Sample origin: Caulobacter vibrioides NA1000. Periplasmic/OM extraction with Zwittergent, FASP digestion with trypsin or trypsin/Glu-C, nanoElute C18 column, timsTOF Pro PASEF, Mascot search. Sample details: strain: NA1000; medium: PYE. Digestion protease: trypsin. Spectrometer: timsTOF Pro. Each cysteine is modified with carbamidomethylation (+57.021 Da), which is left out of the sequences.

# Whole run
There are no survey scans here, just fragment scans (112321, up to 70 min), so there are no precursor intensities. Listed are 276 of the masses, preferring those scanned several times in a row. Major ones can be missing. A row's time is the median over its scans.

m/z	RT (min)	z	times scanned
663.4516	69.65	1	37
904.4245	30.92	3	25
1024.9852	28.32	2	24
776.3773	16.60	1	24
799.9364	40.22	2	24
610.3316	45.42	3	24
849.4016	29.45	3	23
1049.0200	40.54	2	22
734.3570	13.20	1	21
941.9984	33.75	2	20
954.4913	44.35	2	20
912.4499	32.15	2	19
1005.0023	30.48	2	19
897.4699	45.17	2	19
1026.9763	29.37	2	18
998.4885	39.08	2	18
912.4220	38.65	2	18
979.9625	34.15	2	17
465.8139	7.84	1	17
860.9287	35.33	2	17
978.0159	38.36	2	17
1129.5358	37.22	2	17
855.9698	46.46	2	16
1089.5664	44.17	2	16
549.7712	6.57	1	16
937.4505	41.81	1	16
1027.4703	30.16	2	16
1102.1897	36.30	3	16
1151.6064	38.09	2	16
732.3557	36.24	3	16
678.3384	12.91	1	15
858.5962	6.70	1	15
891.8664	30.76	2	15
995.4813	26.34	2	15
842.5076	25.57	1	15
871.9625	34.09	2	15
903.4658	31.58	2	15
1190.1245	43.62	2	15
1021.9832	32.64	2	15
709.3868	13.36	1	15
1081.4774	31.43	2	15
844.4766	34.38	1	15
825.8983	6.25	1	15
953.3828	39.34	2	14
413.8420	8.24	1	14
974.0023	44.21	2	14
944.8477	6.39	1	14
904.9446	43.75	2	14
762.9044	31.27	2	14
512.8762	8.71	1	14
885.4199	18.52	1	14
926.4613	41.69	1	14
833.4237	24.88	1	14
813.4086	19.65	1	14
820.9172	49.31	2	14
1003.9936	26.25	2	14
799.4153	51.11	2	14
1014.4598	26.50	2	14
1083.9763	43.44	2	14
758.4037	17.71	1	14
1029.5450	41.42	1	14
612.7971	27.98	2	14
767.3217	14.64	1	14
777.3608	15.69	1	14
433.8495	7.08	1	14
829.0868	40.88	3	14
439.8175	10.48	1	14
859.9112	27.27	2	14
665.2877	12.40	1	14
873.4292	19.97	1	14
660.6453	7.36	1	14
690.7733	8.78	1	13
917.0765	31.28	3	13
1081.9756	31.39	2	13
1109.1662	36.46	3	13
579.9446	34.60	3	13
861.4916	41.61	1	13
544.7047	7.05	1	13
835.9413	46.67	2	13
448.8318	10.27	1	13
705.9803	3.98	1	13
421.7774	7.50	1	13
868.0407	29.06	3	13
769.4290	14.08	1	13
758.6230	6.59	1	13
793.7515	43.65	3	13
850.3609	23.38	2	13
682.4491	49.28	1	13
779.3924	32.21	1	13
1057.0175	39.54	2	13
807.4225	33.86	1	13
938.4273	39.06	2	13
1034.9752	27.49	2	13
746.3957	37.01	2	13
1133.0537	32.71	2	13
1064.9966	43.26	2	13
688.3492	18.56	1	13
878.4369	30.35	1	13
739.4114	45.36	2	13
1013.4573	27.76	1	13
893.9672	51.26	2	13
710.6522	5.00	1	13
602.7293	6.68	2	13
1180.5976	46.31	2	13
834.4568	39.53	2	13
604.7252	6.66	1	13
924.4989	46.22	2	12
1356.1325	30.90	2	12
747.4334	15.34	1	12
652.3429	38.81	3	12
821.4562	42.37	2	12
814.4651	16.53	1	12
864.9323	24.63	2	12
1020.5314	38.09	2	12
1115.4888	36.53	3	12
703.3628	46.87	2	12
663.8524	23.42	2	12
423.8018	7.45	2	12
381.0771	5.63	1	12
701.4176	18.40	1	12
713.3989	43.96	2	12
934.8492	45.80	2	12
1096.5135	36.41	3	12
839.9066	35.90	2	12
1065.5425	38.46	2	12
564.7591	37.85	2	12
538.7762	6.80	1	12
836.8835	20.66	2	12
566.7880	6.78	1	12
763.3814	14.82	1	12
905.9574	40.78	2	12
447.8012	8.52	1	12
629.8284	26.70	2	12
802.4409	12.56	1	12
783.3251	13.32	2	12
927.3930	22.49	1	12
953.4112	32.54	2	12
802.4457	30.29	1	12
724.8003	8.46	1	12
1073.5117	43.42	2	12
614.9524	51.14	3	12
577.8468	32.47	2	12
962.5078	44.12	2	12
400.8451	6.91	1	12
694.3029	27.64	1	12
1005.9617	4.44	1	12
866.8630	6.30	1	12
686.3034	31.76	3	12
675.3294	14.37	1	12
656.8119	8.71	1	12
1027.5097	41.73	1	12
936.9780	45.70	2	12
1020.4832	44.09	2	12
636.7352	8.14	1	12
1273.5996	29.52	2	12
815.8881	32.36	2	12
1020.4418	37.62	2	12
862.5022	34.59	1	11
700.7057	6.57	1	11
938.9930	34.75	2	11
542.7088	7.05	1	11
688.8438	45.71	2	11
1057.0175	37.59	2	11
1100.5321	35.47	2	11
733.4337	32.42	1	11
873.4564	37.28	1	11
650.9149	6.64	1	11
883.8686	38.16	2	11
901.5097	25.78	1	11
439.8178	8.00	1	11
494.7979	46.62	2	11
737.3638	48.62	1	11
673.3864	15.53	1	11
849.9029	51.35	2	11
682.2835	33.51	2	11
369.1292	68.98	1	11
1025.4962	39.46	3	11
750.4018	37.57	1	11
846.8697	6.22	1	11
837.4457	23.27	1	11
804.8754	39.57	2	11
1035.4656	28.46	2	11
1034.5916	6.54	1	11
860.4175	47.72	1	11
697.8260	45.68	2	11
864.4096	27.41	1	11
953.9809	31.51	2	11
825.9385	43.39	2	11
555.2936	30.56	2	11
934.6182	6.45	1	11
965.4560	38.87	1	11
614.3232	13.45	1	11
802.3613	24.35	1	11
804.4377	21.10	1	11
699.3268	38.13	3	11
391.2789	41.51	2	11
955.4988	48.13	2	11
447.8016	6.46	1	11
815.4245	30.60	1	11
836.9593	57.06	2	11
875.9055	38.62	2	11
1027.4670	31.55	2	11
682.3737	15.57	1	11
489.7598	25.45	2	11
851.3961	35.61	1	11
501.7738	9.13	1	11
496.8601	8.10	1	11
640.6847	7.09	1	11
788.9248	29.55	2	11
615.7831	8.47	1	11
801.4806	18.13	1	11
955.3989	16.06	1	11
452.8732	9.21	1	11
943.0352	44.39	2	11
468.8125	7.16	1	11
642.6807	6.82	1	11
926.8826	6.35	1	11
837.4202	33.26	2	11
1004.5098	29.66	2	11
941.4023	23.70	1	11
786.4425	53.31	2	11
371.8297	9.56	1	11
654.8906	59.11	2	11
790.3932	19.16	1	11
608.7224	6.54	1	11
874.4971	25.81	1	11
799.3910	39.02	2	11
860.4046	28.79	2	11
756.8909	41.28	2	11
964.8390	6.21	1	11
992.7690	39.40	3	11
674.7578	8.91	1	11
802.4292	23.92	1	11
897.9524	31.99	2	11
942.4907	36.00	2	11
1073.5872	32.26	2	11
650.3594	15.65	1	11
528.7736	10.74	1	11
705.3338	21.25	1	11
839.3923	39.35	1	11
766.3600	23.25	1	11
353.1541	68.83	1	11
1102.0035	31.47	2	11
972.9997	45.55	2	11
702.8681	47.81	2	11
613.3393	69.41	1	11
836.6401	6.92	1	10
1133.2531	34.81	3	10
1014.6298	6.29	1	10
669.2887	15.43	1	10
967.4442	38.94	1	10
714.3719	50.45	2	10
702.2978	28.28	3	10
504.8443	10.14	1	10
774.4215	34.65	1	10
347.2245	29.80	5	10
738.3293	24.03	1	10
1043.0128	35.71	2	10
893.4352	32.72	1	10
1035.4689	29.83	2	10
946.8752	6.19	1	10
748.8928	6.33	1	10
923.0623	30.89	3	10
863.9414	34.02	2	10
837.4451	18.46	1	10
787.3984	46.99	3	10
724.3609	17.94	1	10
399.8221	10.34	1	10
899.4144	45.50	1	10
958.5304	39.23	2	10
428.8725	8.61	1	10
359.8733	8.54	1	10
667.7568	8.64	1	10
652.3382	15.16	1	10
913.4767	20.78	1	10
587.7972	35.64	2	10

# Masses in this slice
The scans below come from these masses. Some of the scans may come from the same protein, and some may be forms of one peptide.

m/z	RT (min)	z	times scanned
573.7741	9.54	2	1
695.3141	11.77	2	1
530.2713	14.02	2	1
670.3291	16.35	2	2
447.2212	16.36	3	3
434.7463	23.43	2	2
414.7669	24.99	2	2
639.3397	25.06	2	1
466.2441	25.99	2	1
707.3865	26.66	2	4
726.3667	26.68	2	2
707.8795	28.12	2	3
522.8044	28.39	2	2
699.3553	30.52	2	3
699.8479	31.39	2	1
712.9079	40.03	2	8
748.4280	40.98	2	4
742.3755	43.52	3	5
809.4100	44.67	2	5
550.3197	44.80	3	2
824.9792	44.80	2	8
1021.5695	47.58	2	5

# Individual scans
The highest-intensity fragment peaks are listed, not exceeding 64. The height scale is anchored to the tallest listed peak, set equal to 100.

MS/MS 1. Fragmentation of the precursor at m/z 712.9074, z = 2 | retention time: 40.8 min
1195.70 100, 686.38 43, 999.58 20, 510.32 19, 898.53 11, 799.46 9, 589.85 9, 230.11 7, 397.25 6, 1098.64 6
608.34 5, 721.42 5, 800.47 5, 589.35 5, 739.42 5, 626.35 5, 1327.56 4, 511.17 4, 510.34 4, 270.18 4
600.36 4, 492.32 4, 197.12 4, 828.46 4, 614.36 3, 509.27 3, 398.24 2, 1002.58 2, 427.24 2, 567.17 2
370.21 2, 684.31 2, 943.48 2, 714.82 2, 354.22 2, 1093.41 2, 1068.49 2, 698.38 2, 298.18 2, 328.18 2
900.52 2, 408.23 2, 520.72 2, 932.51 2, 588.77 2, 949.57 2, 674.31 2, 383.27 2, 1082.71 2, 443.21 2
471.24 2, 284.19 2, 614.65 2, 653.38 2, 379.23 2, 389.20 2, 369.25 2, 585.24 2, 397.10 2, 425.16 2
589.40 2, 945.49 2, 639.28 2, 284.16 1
Annotated peaks: 1195.70: y11; 686.38: y6; 999.58: y9; 510.32: int. PVTVL; 898.53: y8; 799.46: y7; 230.11: b2; 397.25: int. PVTV; 1098.64: y10; 608.34: b6-18; 721.42: b7-18; 589.35: y11-18^2; 739.42: b7; 626.35: b6; 509.27: b5-18; 298.18: int. PVT; 408.23: b4-18; 949.57: b9; 653.38: y12-18^2
Best match: TQPVTVLPISVDR
Confidence in the match: high, 99%
Protein: Thiol:disulfide interchange protein tlpA (CCNA_02293, A0A0H3CAB2)

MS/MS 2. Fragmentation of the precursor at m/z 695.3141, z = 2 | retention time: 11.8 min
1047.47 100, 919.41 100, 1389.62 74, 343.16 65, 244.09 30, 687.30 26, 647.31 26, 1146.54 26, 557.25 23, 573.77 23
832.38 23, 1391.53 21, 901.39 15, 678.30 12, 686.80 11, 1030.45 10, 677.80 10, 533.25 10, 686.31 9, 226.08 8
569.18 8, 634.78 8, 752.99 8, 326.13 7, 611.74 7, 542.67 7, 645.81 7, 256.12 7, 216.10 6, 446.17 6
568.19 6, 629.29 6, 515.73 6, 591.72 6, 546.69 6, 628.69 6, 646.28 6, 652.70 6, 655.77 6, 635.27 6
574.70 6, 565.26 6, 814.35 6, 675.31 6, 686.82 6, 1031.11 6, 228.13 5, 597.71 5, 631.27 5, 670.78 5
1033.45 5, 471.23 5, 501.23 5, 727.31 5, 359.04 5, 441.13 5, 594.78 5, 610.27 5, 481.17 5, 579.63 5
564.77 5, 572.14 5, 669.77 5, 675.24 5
Annotated peaks: 1047.47: y10; 919.41: y9; 1389.62: parent; 343.16: b3; 244.09: b2; 647.31: y6; 1146.54: y11; 573.77: y11^2; 832.38: y8; 901.39: y9-18; 686.80: parent-17^2; 1030.45: y10-17; 533.25: y5; 686.31: parent-18^2; 226.08: b2-18; 326.13: b3-17; 216.10: a2; 629.29: y6-18; 515.73: y10-17^2; 565.26: y11-17^2; 564.77: y11-18^2
Best match: NEVQSGQNGEEAK
Confidence in the match: high, 99%
Protein: Thiol:disulfide interchange protein tlpA (CCNA_02293, A0A0H3CAB2)

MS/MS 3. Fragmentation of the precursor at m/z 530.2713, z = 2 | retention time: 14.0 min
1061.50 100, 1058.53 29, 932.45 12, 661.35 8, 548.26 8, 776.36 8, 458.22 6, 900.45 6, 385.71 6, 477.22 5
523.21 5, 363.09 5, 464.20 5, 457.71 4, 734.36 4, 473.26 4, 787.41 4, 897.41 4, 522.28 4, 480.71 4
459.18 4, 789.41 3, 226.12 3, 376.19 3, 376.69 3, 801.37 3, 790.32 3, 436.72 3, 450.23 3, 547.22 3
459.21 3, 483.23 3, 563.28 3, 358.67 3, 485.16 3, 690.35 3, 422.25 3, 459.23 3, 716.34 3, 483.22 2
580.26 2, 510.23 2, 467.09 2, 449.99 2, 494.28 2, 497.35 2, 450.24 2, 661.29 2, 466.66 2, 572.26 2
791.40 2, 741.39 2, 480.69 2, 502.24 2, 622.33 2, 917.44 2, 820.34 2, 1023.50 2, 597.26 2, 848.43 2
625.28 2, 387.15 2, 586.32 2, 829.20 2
Annotated peaks: 661.35: y7; 548.26: y6; 900.45: y9-17; 477.22: y5; 789.41: y8; 450.23: y9-18^2; 459.21: y5-18; 459.23: y9^2; 494.28: b5-18
Best match: AAQQIADGSAK
Confidence in the match: fairly high, 85%
Protein: Acetyl-CoA acetyltransferase (CCNA_00544, A0A0H3C5Q0)

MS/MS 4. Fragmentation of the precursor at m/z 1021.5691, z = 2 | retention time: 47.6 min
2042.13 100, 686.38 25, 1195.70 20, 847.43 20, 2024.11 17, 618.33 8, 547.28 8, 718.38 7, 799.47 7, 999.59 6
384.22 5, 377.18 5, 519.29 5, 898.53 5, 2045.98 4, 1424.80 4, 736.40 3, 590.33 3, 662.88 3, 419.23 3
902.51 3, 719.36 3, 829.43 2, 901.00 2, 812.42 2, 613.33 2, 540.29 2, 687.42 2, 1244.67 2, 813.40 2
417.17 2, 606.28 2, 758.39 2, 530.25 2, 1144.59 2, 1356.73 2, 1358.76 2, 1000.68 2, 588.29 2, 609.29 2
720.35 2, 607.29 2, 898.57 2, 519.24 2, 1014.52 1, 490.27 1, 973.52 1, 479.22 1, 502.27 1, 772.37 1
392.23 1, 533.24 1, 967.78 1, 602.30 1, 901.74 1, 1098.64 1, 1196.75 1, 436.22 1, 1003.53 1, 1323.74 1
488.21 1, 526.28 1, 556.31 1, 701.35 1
Relative to scan 1, the neutral mass is about 617.32 Da heavier. Recurring here: scan 1's y6, y7, y8, y9, y10 and y11. Moved by the same mass: that scan's b2 to 847.43 (b8 here), b7 to 1356.73 (b13 here).
Annotated peaks: 2042.13: parent; 686.38: y6; 1195.70: y11; 847.43: b8; 618.33: b6; 547.28: b5; 799.47: y7; 999.59: y9; 384.22: b4; 377.18: int. AAYA; 898.53: y8; 1424.80: y13; 590.33: a6; 719.36: b7; 829.43: b8-18; 901.00: y17^2; 1144.59: b11; 1356.73: b13; 1098.64: y10; 1323.74: y12; 701.35: b7-18
Best match: LQAAYATQPVTVLPISVDR
Confidence in the match: high, 99%
Protein: Thiol:disulfide interchange protein tlpA (CCNA_02293, A0A0H3CAB2)

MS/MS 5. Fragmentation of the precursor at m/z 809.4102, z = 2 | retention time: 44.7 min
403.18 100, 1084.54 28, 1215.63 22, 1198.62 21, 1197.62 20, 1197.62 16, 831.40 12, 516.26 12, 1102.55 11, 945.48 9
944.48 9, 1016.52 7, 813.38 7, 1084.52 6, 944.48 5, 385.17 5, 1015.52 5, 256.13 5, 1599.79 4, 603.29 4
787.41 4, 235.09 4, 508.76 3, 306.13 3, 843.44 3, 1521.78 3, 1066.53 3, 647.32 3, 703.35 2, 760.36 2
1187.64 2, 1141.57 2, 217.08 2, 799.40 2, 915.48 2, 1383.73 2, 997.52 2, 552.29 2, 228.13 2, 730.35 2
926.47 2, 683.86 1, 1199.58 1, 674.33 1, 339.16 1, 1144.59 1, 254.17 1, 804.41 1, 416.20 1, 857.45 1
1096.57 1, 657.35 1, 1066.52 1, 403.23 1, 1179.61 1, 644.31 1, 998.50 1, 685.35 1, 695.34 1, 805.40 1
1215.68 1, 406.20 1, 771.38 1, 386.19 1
Annotated peaks: 403.18: y4; 1084.54: b12-18; 1215.63: b13; 1198.62: b13-17; 1197.62: b13-18; 831.40: b9; 516.26: y5; 1102.55: b12; 945.48: b10+i; 944.48: b10; 813.38: b9-18; 385.17: y4-18; 1015.52: b11; 256.13: int. PAS; 603.29: y6; 787.41: y8; 235.09: y2; 306.13: y3; 703.35: b7; 760.36: b8; 1187.64: a13; 217.08: y2-18; 915.48: y10; 1383.73: b15; 997.52: b11-18; 926.47: b10-18; 674.33: y7; 998.50: b11-17
Best match: TPVGSFNGALASLPASE
Confidence in the match: high, 99%
Protein: Acetyl-CoA acetyltransferase (CCNA_00544, A0A0H3C5Q0)

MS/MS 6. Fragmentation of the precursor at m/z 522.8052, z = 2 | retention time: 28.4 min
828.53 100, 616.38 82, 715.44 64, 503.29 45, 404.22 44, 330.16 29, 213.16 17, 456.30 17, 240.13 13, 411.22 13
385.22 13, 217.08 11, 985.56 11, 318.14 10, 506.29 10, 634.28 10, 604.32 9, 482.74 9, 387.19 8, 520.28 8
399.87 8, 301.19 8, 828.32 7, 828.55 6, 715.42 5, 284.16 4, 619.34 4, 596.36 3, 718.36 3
Annotated peaks: 828.53: y8; 616.38: y6; 715.44: y7; 503.29: y5; 404.22: y4; 330.16: b3; 411.22: b4-18; 217.08: b2; 387.19: y4-17
Best match: SEIVIVSAAR
Confidence in the match: high, 99%
Protein: Acetyl-CoA acetyltransferase (CCNA_00544, A0A0H3C5Q0)

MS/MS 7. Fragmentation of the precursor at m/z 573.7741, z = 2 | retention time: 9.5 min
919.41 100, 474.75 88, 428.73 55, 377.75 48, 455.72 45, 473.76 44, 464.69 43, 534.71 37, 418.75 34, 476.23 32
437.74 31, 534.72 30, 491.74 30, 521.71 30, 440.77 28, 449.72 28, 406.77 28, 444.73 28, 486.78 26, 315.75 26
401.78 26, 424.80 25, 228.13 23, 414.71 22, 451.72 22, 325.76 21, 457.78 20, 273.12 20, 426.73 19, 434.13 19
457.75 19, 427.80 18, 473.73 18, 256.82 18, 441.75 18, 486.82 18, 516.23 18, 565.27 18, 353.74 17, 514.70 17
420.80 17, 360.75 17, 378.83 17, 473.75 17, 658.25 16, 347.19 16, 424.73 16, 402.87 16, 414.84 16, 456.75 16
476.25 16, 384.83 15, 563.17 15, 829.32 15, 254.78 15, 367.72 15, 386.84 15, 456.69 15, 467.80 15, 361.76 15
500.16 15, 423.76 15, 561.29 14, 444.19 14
Annotated peaks: none made
Best match: not identified

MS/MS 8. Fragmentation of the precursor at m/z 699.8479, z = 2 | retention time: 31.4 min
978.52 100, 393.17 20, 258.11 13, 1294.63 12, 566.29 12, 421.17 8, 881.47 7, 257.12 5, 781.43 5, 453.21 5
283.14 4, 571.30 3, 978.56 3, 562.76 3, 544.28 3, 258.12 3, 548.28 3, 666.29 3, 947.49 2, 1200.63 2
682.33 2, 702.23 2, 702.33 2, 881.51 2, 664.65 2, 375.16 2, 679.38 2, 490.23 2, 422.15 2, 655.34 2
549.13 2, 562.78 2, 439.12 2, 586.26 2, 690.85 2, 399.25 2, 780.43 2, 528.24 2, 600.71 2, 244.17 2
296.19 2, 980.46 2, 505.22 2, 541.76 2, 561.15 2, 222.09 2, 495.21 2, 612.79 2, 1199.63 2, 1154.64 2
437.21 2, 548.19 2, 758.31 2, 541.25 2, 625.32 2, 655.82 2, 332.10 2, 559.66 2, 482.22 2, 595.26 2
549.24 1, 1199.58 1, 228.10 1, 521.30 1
Annotated peaks: 978.52: y8; 393.17: a4; 258.11: b3; 566.29: y4; 421.17: b4; 881.47: y7; 453.21: y3; 571.30: y9^2; 548.28: y4-18; 679.38: y5; 562.78: y9-17^2; 690.85: parent-18^2; 780.43: y6; 655.82: y11-17^2
Best match: AQ[Deamidated]GYPTTIIYDR
Confidence in the match: fairly high, 95%
Protein: Thiol:disulfide interchange protein tlpA (CCNA_02293, A0A0H3CAB2)

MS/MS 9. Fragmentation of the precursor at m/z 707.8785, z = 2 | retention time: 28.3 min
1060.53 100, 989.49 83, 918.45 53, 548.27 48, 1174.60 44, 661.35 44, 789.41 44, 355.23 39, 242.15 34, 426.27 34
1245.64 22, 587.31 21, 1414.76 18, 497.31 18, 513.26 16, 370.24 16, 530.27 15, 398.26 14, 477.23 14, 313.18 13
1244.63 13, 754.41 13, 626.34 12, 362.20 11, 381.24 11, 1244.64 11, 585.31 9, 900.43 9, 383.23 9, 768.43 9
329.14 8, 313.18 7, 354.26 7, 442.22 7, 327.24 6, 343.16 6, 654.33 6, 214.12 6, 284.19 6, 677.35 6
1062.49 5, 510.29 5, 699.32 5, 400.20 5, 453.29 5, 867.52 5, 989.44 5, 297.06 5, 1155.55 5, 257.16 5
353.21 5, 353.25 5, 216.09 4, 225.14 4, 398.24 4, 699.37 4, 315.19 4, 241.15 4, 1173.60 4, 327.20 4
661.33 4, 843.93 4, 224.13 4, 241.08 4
Relative to scan 3, this peptide measures about 355.21 Da heavier. The peaks in common include scan 3's y5, y6, y7 and y8.
Annotated peaks: 1060.53: y11; 989.49: y10; 918.45: y9; 548.27: y6; 661.35: y7; 789.41: y8; 355.23: b4; 242.15: b3; 426.27: b5; 587.31: y12^2; 497.31: b6; 477.23: y5; 754.41: b8; 626.34: b7; 362.20: y4; 1244.64: y13; 900.43: y9-18; 329.14: int. AQ[Deamidated]Q; 313.18: int. QIA; 327.24: a4; 216.09: int. GSA; 699.37: parent-17^2; 1173.60: y12; 327.20: int. ALAA
Best match: AVALAAQ[Deamidated]QIADGSAK
Confidence in the match: high, 99%
Protein: Acetyl-CoA acetyltransferase (CCNA_00544, A0A0H3C5Q0)

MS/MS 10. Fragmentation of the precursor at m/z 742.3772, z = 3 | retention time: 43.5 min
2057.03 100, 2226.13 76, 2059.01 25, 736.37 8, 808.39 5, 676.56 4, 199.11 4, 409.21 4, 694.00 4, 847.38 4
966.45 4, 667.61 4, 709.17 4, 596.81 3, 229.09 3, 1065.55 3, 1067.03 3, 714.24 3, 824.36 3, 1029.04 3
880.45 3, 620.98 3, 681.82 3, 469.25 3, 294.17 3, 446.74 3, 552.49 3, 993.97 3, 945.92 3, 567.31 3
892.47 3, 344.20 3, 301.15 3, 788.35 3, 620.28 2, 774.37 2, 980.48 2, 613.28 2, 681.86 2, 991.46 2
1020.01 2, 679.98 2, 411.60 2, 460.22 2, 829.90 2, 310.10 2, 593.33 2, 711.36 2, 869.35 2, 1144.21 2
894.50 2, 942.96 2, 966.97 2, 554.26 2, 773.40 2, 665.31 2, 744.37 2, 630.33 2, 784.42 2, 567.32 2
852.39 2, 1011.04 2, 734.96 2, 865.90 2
Annotated peaks: 2057.03: y19; 736.37: parent-18^3; 808.39: b16-17^2; 409.21: y3; 966.45: b19^2; 596.81: y11^2; 294.17: y2; 446.74: y8^2; 567.31: b6; 892.47: y8; 301.15: int. DGK; 980.48: y18^2; 1020.01: y19-18^2; 829.90: y15^2; 593.33: y5
Best match: PAPTTVFTSMDGKPTTLADFK
Confidence in the match: medium, 80%
Protein: Thiol:disulfide interchange protein tlpA (CCNA_02293, A0A0H3CAB2), if the peptide is right

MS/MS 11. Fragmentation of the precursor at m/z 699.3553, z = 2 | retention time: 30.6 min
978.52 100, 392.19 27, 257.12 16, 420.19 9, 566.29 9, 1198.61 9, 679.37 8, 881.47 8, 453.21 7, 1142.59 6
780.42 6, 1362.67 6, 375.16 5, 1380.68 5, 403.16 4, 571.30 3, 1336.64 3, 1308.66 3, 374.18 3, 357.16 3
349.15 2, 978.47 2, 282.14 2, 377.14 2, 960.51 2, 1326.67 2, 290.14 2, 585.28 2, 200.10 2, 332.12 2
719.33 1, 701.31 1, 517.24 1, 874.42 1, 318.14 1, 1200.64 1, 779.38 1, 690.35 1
Relative to scan 8, the neutral mass is about 0.99 Da lighter. The peaks in common include that scan's y3, y4, y5, y6, y7, y8 and y9^2. Moved by the same mass: scan 8's b3 to 257.12, b4 to 420.19.
Annotated peaks: 978.52: y8; 392.19: a4; 257.12: b3; 420.19: b4; 566.29: y4; 1198.61: y10; 679.37: y5; 881.47: y7; 453.21: y3; 780.42: y6; 403.16: b4-17; 571.30: y9^2; 1308.66: y11-18; 349.15: int. QGY; 960.51: y8-18; 1326.67: y11; 290.14: y2; 200.10: b2; 719.33: b7; 517.24: b5; 318.14: int. GYP; 690.35: parent-18^2
Best match: AQGYPTTIIYDR
Confidence in the match: high, 99%
Protein: Thiol:disulfide interchange protein tlpA (CCNA_02293, A0A0H3CAB2)

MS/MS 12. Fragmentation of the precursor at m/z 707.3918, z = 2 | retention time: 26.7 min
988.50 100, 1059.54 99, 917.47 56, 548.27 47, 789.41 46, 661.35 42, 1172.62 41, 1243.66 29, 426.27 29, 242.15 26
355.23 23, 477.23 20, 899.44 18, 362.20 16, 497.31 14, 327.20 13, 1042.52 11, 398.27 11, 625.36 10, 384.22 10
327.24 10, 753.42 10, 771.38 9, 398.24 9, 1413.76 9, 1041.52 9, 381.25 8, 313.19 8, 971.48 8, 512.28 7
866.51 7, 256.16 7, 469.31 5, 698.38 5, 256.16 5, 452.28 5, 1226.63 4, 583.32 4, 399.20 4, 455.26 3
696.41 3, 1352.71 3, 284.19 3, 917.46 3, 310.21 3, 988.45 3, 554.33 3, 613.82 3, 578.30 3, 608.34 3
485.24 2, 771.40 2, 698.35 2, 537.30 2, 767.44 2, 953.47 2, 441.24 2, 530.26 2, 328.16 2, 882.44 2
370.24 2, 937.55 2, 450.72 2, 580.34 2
Against scan 9, the neutral mass is about 0.97 Da lighter. Shared peaks include that scan's b4, b5, b6, y4, y5, y6, y7 and y8. Shifted by that mass: scan 9's b7 to 625.36, b8 to 753.42, y9 to 917.47, y10 to 988.50, y11 to 1059.54.
Annotated peaks: 988.50: y10; 1059.54: y11; 917.47: y9; 548.27: y6; 789.41: y8; 661.35: y7; 1172.62: y12; 1243.66: y13; 426.27: b5; 242.15: b3; 355.23: b4; 477.23: y5; 362.20: y4; 497.31: b6; 327.20: int. ALAA; 1042.52: y11-17; 398.27: a5; 625.36: b7; 384.22: int. LAAQ; 327.24: a4; 753.42: b8; 1413.76: parent; 313.19: int. QIA; 971.48: y10-17; 866.51: b9; 256.16: int. ALA; 469.31: a6; 698.38: parent-18^2; 1226.63: y13-17; 399.20: int. AAQQ; 613.82: y13-17^2; 578.30: y12-17^2; 608.34: b7-17; 771.40: y8-18; 441.24: int. AQQI; 530.26: y6-18; 937.55: b10; 450.72: y9-17^2
Best match: AVALAAQQIADGSAK
Confidence in the match: high, 99%
Protein: Acetyl-CoA acetyltransferase (CCNA_00544, A0A0H3C5Q0)

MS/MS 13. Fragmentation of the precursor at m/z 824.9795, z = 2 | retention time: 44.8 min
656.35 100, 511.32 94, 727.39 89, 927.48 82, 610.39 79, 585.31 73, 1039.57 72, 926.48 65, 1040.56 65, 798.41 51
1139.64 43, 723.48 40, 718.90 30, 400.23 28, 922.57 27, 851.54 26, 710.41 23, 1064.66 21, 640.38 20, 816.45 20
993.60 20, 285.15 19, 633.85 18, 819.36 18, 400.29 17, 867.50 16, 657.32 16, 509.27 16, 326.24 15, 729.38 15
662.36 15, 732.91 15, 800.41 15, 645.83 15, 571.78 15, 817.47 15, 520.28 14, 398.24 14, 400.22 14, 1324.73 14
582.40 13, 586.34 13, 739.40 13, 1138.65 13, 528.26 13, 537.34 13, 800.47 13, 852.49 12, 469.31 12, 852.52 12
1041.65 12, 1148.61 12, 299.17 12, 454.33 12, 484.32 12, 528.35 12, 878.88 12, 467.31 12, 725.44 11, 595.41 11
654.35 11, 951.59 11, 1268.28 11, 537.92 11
Annotated peaks: 656.35: y7; 511.32: b5; 727.39: y8; 610.39: b6; 585.31: y6; 1039.57: y11; 926.48: y10; 798.41: y9; 723.48: b7; 718.90: y15^2; 400.23: y4; 922.57: b9; 851.54: b8; 1064.66: b11; 816.45: parent-17^2; 993.60: b10; 633.85: y13^2; 326.24: b3; 662.36: y14^2; 520.28: y11^2; 398.24: int. LGQV; 582.40: a6; 1138.65: y12
Best match: VILGQVLQAAAGQGPAR
Confidence in the match: high, 99%
Protein: Acetyl-CoA acetyltransferase (CCNA_00544, A0A0H3C5Q0)

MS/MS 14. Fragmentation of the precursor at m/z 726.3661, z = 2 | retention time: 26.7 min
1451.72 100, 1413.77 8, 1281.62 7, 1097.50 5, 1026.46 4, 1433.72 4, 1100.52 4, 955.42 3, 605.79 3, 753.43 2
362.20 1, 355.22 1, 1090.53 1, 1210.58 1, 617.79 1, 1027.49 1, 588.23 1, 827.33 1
Compared with scan 12, this peptide measures about 37.95 Da heavier. Recurring here: scan 12's b8 and y4. Moved by the same mass: that scan's y9 to 955.42, y10 to 1026.46, y11 to 1097.50, y12 to 1210.58, y13 to 1281.62.
Annotated peaks: 1451.72: parent; 1281.62: y13; 1097.50: y11; 1026.46: y10; 955.42: y9; 605.79: y12^2; 753.43: b8; 362.20: y4; 1090.53: b11; 1210.58: y12
Best match: AVALAAQQIADGSAK, carrying a potassium ion in place of a proton (+37.956 Da) at an undetermined site
Confidence in the match: fairly high, 90%
Protein: Acetyl-CoA acetyltransferase (CCNA_00544, A0A0H3C5Q0)

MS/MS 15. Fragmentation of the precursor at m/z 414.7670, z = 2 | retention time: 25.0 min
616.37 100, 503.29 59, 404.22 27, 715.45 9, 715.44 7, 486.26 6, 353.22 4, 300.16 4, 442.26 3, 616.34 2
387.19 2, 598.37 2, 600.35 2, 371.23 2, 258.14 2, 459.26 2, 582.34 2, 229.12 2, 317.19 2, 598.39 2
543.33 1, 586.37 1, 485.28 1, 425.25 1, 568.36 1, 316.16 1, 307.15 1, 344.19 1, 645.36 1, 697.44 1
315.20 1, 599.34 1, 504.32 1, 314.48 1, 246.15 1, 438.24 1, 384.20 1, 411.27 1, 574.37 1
Relative to scan 6, this peptide measures about 216.08 Da lighter. Shared peaks include scan 6's y4, y5, y6 and y7.
Annotated peaks: 616.37: y6; 503.29: y5; 404.22: y4; 715.45: y7; 486.26: y5-17; 300.16: y3-17; 387.19: y4-17; 598.37: y6-18; 371.23: int. IVSA; 258.14: int. VSA; 317.19: y3; 485.28: y5-18; 697.44: y7-18; 599.34: y6-17; 246.15: y2
Best match: IVIVSAAR
Confidence in the match: high, 99%
Protein: Acetyl-CoA acetyltransferase (CCNA_00544, A0A0H3C5Q0)

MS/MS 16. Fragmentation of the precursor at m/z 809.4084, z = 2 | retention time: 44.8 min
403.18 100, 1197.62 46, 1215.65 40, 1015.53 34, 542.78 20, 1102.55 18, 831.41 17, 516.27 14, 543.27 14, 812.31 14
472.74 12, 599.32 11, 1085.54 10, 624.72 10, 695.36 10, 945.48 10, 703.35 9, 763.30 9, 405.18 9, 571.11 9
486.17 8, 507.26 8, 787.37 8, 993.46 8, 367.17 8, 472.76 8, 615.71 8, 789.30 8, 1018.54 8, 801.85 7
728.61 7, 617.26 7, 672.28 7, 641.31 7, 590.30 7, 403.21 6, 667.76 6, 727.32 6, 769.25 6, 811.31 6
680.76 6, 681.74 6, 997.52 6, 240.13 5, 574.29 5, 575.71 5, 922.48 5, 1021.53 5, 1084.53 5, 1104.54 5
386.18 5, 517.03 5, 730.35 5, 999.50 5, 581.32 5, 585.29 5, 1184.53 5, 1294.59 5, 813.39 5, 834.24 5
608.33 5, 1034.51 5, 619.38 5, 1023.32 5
The same precursor as scan 5 and at about the same time. The peaks in common include that scan's b7, b9, b11, b12, b13, y4 and y5.
Annotated peaks: 403.18: y4; 1197.62: b13-18; 1215.65: b13; 1015.53: b11; 1102.55: b12; 831.41: b9; 516.27: y5; 1085.54: b12-17; 703.35: b7; 997.52: b11-18; 1084.53: b12-18; 585.29: y6-18; 813.39: b9-18
Best match: TPVGSFNGALASLPASE
Confidence in the match: fairly high, 90%
Protein: Acetyl-CoA acetyltransferase (CCNA_00544, A0A0H3C5Q0)

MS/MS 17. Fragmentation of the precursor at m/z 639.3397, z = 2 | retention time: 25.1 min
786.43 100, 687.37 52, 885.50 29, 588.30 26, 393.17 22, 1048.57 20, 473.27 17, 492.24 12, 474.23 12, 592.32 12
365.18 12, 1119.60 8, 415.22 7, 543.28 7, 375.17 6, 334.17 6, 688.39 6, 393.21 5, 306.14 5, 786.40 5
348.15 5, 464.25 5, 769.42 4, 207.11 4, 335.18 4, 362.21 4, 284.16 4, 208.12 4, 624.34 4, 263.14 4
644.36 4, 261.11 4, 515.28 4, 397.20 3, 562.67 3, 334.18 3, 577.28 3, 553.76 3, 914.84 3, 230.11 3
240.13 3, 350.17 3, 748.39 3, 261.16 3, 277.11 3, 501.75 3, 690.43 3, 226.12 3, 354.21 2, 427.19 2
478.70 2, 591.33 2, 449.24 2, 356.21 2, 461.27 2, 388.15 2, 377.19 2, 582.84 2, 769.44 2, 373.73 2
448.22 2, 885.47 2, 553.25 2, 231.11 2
Annotated peaks: 786.43: y7; 687.37: y6; 885.50: y8; 588.30: y5; 393.17: b4; 1048.57: y9; 473.27: y4; 492.24: b5; 474.23: b5-18; 365.18: a4; 1119.60: y10; 415.22: int. VVDT; 306.14: int. AAY; 464.25: a5; 769.42: y7-17; 335.18: y6-18^2; 362.21: int. YVV; 263.14: int. YV; 230.11: b3; 226.12: int. QP; 354.21: y3-18; 461.27: int. YVVV
Best match: SAAYVVVDTQPK
Confidence in the match: high, 99%
Protein: DUF2155 domain-containing protein (CCNA_01963, A0A0H3C7V3)

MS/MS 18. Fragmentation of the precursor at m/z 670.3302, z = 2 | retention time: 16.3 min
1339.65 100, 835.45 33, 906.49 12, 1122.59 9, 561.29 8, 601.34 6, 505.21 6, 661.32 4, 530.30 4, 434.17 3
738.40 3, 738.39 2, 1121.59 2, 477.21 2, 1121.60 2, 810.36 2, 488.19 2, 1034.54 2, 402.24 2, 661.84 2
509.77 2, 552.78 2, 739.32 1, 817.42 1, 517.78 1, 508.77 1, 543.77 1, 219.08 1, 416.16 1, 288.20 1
Annotated peaks: 1339.65: parent; 835.45: y7; 906.49: y8; 561.29: y10^2; 601.34: y5; 505.21: b5; 661.32: parent-18^2; 530.30: y4; 434.17: b4; 738.40: y6; 1121.59: y10; 477.21: a5; 810.36: b8; 488.19: b5-17; 1034.54: y9; 402.24: y3; 552.78: y10-17^2; 739.32: b7; 517.78: y9^2; 219.08: b2; 416.16: b4-18; 288.20: y2
Best match: SMSQAPHAQNLR
Confidence in the match: high, 99%
Protein: Acetyl-CoA acetyltransferase (CCNA_00544, A0A0H3C5Q0)

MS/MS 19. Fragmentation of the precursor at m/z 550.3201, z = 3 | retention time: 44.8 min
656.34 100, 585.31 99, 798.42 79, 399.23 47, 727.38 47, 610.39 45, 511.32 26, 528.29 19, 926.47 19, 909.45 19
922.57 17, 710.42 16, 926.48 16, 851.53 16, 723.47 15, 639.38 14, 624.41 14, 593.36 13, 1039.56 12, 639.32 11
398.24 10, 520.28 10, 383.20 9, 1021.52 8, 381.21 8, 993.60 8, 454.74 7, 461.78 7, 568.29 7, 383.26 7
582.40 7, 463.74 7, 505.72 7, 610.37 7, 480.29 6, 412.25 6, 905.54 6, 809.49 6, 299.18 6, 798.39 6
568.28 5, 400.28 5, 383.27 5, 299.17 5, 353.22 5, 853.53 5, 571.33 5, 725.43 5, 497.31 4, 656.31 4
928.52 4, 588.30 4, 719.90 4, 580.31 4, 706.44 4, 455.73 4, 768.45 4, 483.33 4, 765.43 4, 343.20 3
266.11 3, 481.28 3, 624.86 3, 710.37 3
The same neutral mass as scan 13, at another charge and at about the same time. Shared peaks include that scan's b10, y6, y7, y8, y9, y10, y11 and y11^2.
Annotated peaks: 656.34: y7; 585.31: y6; 798.42: y9; 727.38: y8; 610.39: b6; 511.32: b5; 528.29: y5; 909.45: y10-17; 922.57: b9; 926.48: y10; 851.53: b8; 723.47: b7; 593.36: b6-17; 1039.56: y11; 639.32: y7-17; 398.24: int. LGQV; 520.28: y11^2; 383.20: y4-17; 993.60: b10; 383.26: b4; 582.40: a6; 463.74: y10^2; 412.25: int. ILGQ; 905.54: b9-17; 568.28: y6-17; 706.44: b7-17; 483.33: a5; 343.20: y3
Best match: VILGQVLQAAAGQGPAR
Confidence in the match: high, 99%
Protein: Acetyl-CoA acetyltransferase (CCNA_00544, A0A0H3C5Q0)

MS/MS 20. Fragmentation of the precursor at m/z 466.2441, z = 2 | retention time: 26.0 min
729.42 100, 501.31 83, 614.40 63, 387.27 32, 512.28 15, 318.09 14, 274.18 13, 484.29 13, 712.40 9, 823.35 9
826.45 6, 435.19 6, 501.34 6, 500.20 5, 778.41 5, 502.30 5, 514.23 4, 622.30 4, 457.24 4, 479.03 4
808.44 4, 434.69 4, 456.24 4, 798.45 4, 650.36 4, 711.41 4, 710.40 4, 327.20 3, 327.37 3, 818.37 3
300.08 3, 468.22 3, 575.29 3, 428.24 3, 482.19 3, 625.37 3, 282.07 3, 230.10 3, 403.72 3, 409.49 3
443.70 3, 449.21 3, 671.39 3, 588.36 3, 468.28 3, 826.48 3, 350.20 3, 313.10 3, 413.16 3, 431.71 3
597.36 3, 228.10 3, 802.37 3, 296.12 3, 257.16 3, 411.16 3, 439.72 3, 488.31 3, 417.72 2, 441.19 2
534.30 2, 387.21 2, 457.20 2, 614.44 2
Annotated peaks: 729.42: y6; 501.31: y4; 614.40: y5; 387.27: y3; 318.09: b3; 274.18: y2; 484.29: y4-17; 712.40: y6-17; 457.24: parent-18^2; 456.24: int. DLNL; 798.45: y7-18; 711.41: y6-18; 327.20: int. NLV; 300.08: b3-18; 413.16: b4-18; 597.36: y5-17; 257.16: y2-17
Best match: DSDLNLVR
Confidence in the match: high, 99%
Protein: Thiol:disulfide interchange protein tlpA (CCNA_02293, A0A0H3CAB2)

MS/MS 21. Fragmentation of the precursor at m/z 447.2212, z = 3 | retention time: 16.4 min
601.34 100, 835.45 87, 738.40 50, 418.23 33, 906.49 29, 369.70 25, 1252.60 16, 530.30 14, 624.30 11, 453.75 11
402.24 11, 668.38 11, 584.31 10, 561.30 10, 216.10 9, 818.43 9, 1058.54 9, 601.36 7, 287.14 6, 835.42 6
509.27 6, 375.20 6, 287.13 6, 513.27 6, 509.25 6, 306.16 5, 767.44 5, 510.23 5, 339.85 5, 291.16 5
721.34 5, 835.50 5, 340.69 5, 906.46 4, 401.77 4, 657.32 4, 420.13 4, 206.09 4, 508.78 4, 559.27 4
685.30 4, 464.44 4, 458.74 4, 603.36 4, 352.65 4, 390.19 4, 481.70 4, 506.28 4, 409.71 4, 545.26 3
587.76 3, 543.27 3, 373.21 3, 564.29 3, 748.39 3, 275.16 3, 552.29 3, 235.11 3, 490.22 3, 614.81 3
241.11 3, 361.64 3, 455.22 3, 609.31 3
Same neutral mass as scan 18, at another charge and at about the same time. Recurring here: that scan's y3, y4, y5, y6, y7, y8 and y10^2.
Annotated peaks: 601.34: y5; 835.45: y7; 738.40: y6; 418.23: y7^2; 906.49: y8; 369.70: y6^2; 530.30: y4; 453.75: y8^2; 402.24: y3; 584.31: y5-17; 561.30: y10^2; 216.10: int. SQ; 818.43: y7-17; 287.14: int. SQA; 306.16: int. APH; 552.29: y10-18^2
Best match: SMSQAPHAQNLR
Confidence in the match: high, 99%
Protein: Acetyl-CoA acetyltransferase (CCNA_00544, A0A0H3C5Q0)

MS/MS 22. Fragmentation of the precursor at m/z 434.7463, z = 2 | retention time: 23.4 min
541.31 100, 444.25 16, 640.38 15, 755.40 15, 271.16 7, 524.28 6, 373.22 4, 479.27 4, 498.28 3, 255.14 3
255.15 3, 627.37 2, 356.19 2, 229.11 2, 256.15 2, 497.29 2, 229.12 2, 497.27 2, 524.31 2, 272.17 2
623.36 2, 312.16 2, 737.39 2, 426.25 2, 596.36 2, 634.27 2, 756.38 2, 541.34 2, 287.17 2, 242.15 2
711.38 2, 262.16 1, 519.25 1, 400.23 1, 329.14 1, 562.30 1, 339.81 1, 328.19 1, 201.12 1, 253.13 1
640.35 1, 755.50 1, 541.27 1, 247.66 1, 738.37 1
Annotated peaks: 541.31: y5; 444.25: y4; 640.38: y6; 755.40: y7; 271.16: y5^2; 524.28: y5-17; 373.22: y3; 255.14: y2-17; 356.19: y3-17; 229.12: b2; 272.17: y2; 623.36: y6-17; 737.39: y7-18; 426.25: y4-18; 262.16: y5-18^2; 328.19: b3; 201.12: a2; 738.37: y7-17
Best match: LDVPATPR
Confidence in the match: high, 99%
Protein: Thiol:disulfide interchange protein tlpA (CCNA_02293, A0A0H3CAB2)

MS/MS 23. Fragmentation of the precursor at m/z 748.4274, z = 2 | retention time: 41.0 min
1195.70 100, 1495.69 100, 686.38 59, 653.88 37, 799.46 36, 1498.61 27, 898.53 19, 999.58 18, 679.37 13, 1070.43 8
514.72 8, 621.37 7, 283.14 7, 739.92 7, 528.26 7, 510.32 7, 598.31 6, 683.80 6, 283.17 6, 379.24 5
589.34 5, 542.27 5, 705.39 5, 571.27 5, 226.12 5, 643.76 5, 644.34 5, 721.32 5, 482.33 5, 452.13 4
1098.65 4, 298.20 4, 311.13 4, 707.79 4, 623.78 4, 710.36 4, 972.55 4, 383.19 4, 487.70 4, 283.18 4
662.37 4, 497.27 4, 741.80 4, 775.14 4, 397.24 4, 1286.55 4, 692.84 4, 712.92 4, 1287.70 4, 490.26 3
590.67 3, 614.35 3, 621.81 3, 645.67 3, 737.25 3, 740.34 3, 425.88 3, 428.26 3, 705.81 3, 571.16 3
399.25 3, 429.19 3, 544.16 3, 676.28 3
Compared with scan 1, the neutral mass is about 71.04 Da heavier. The peaks in common include that scan's y6, y7, y8, y9, y10 and y11.
Annotated peaks: 1195.70: y11; 686.38: y6; 653.88: y12-17^2; 799.46: y7; 898.53: y8; 999.58: y9; 679.37: b7-18; 283.14: b3-18; 739.92: parent-17^2; 598.31: b6; 1098.65: y10; 662.37: y12^2; 497.27: b5; 712.92: y13^2
Best match: ATQPVTVLPISVDR
Confidence in the match: high, 99%
Protein: Thiol:disulfide interchange protein tlpA (CCNA_02293, A0A0H3CAB2)

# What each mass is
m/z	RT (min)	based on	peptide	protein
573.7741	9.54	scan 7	unlabelled	-
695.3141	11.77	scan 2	NEVQSGQNGEEAK	Thiol:disulfide interchange protein tlpA (A0A0H3CAB2)
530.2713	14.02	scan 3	AAQQIADGSAK	Acetyl-CoA acetyltransferase (A0A0H3C5Q0)
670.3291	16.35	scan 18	SMSQAPHAQNLR	Acetyl-CoA acetyltransferase (A0A0H3C5Q0)
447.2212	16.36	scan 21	SMSQAPHAQNLR	Acetyl-CoA acetyltransferase (A0A0H3C5Q0)
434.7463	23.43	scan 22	LDVPATPR	Thiol:disulfide interchange protein tlpA (A0A0H3CAB2)
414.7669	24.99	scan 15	IVIVSAAR	Acetyl-CoA acetyltransferase (A0A0H3C5Q0)
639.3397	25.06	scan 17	SAAYVVVDTQPK	DUF2155 domain-containing protein (A0A0H3C7V3)
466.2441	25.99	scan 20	DSDLNLVR	Thiol:disulfide interchange protein tlpA (A0A0H3CAB2)
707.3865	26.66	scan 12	AVALAAQQIADGSAK	Acetyl-CoA acetyltransferase (A0A0H3C5Q0)
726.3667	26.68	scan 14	AVALAAQQIADGSAK with a potassium ion in place of a proton (+37.956 Da); the site is not settled	Acetyl-CoA acetyltransferase (A0A0H3C5Q0)
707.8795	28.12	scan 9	AVALAAQ[Deamidated]QIADGSAK	Acetyl-CoA acetyltransferase (A0A0H3C5Q0)
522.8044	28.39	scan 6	SEIVIVSAAR	Acetyl-CoA acetyltransferase (A0A0H3C5Q0)
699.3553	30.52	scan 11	AQGYPTTIIYDR	Thiol:disulfide interchange protein tlpA (A0A0H3CAB2)
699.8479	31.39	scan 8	AQ[Deamidated]GYPTTIIYDR	Thiol:disulfide interchange protein tlpA (A0A0H3CAB2)
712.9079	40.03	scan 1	TQPVTVLPISVDR	Thiol:disulfide interchange protein tlpA (A0A0H3CAB2)
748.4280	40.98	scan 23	ATQPVTVLPISVDR	Thiol:disulfide interchange protein tlpA (A0A0H3CAB2)
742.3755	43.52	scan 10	PAPTTVFTSMDGKPTTLADFK (uncertain)	Thiol:disulfide interchange protein tlpA (A0A0H3CAB2), if the peptide is right
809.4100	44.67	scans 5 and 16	TPVGSFNGALASLPASE	Acetyl-CoA acetyltransferase (A0A0H3C5Q0)
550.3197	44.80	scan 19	VILGQVLQAAAGQGPAR	Acetyl-CoA acetyltransferase (A0A0H3C5Q0)
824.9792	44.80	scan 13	VILGQVLQAAAGQGPAR	Acetyl-CoA acetyltransferase (A0A0H3C5Q0)
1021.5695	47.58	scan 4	LQAAYATQPVTVLPISVDR	Thiol:disulfide interchange protein tlpA (A0A0H3CAB2)

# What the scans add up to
- Scans 1, 2, 4, 8, 11, 20, 22 and 23: 7 peptides of Thiol:disulfide interchange protein tlpA (CCNA_02293, A0A0H3CAB2). These scans cover residues 2-14, 62-69, 116-142 and 169-180 of its 210 residues. Scan 10 may belong here too.
- Scans 3, 5, 6, 9, 12, 13, 14, 15, 16, 18, 19 and 21: 7 peptides of Acetyl-CoA acetyltransferase (CCNA_00544, A0A0H3C5Q0). These scans cover residues 2-28, 51-67, 94-108 and 117-128 of its 391 residues.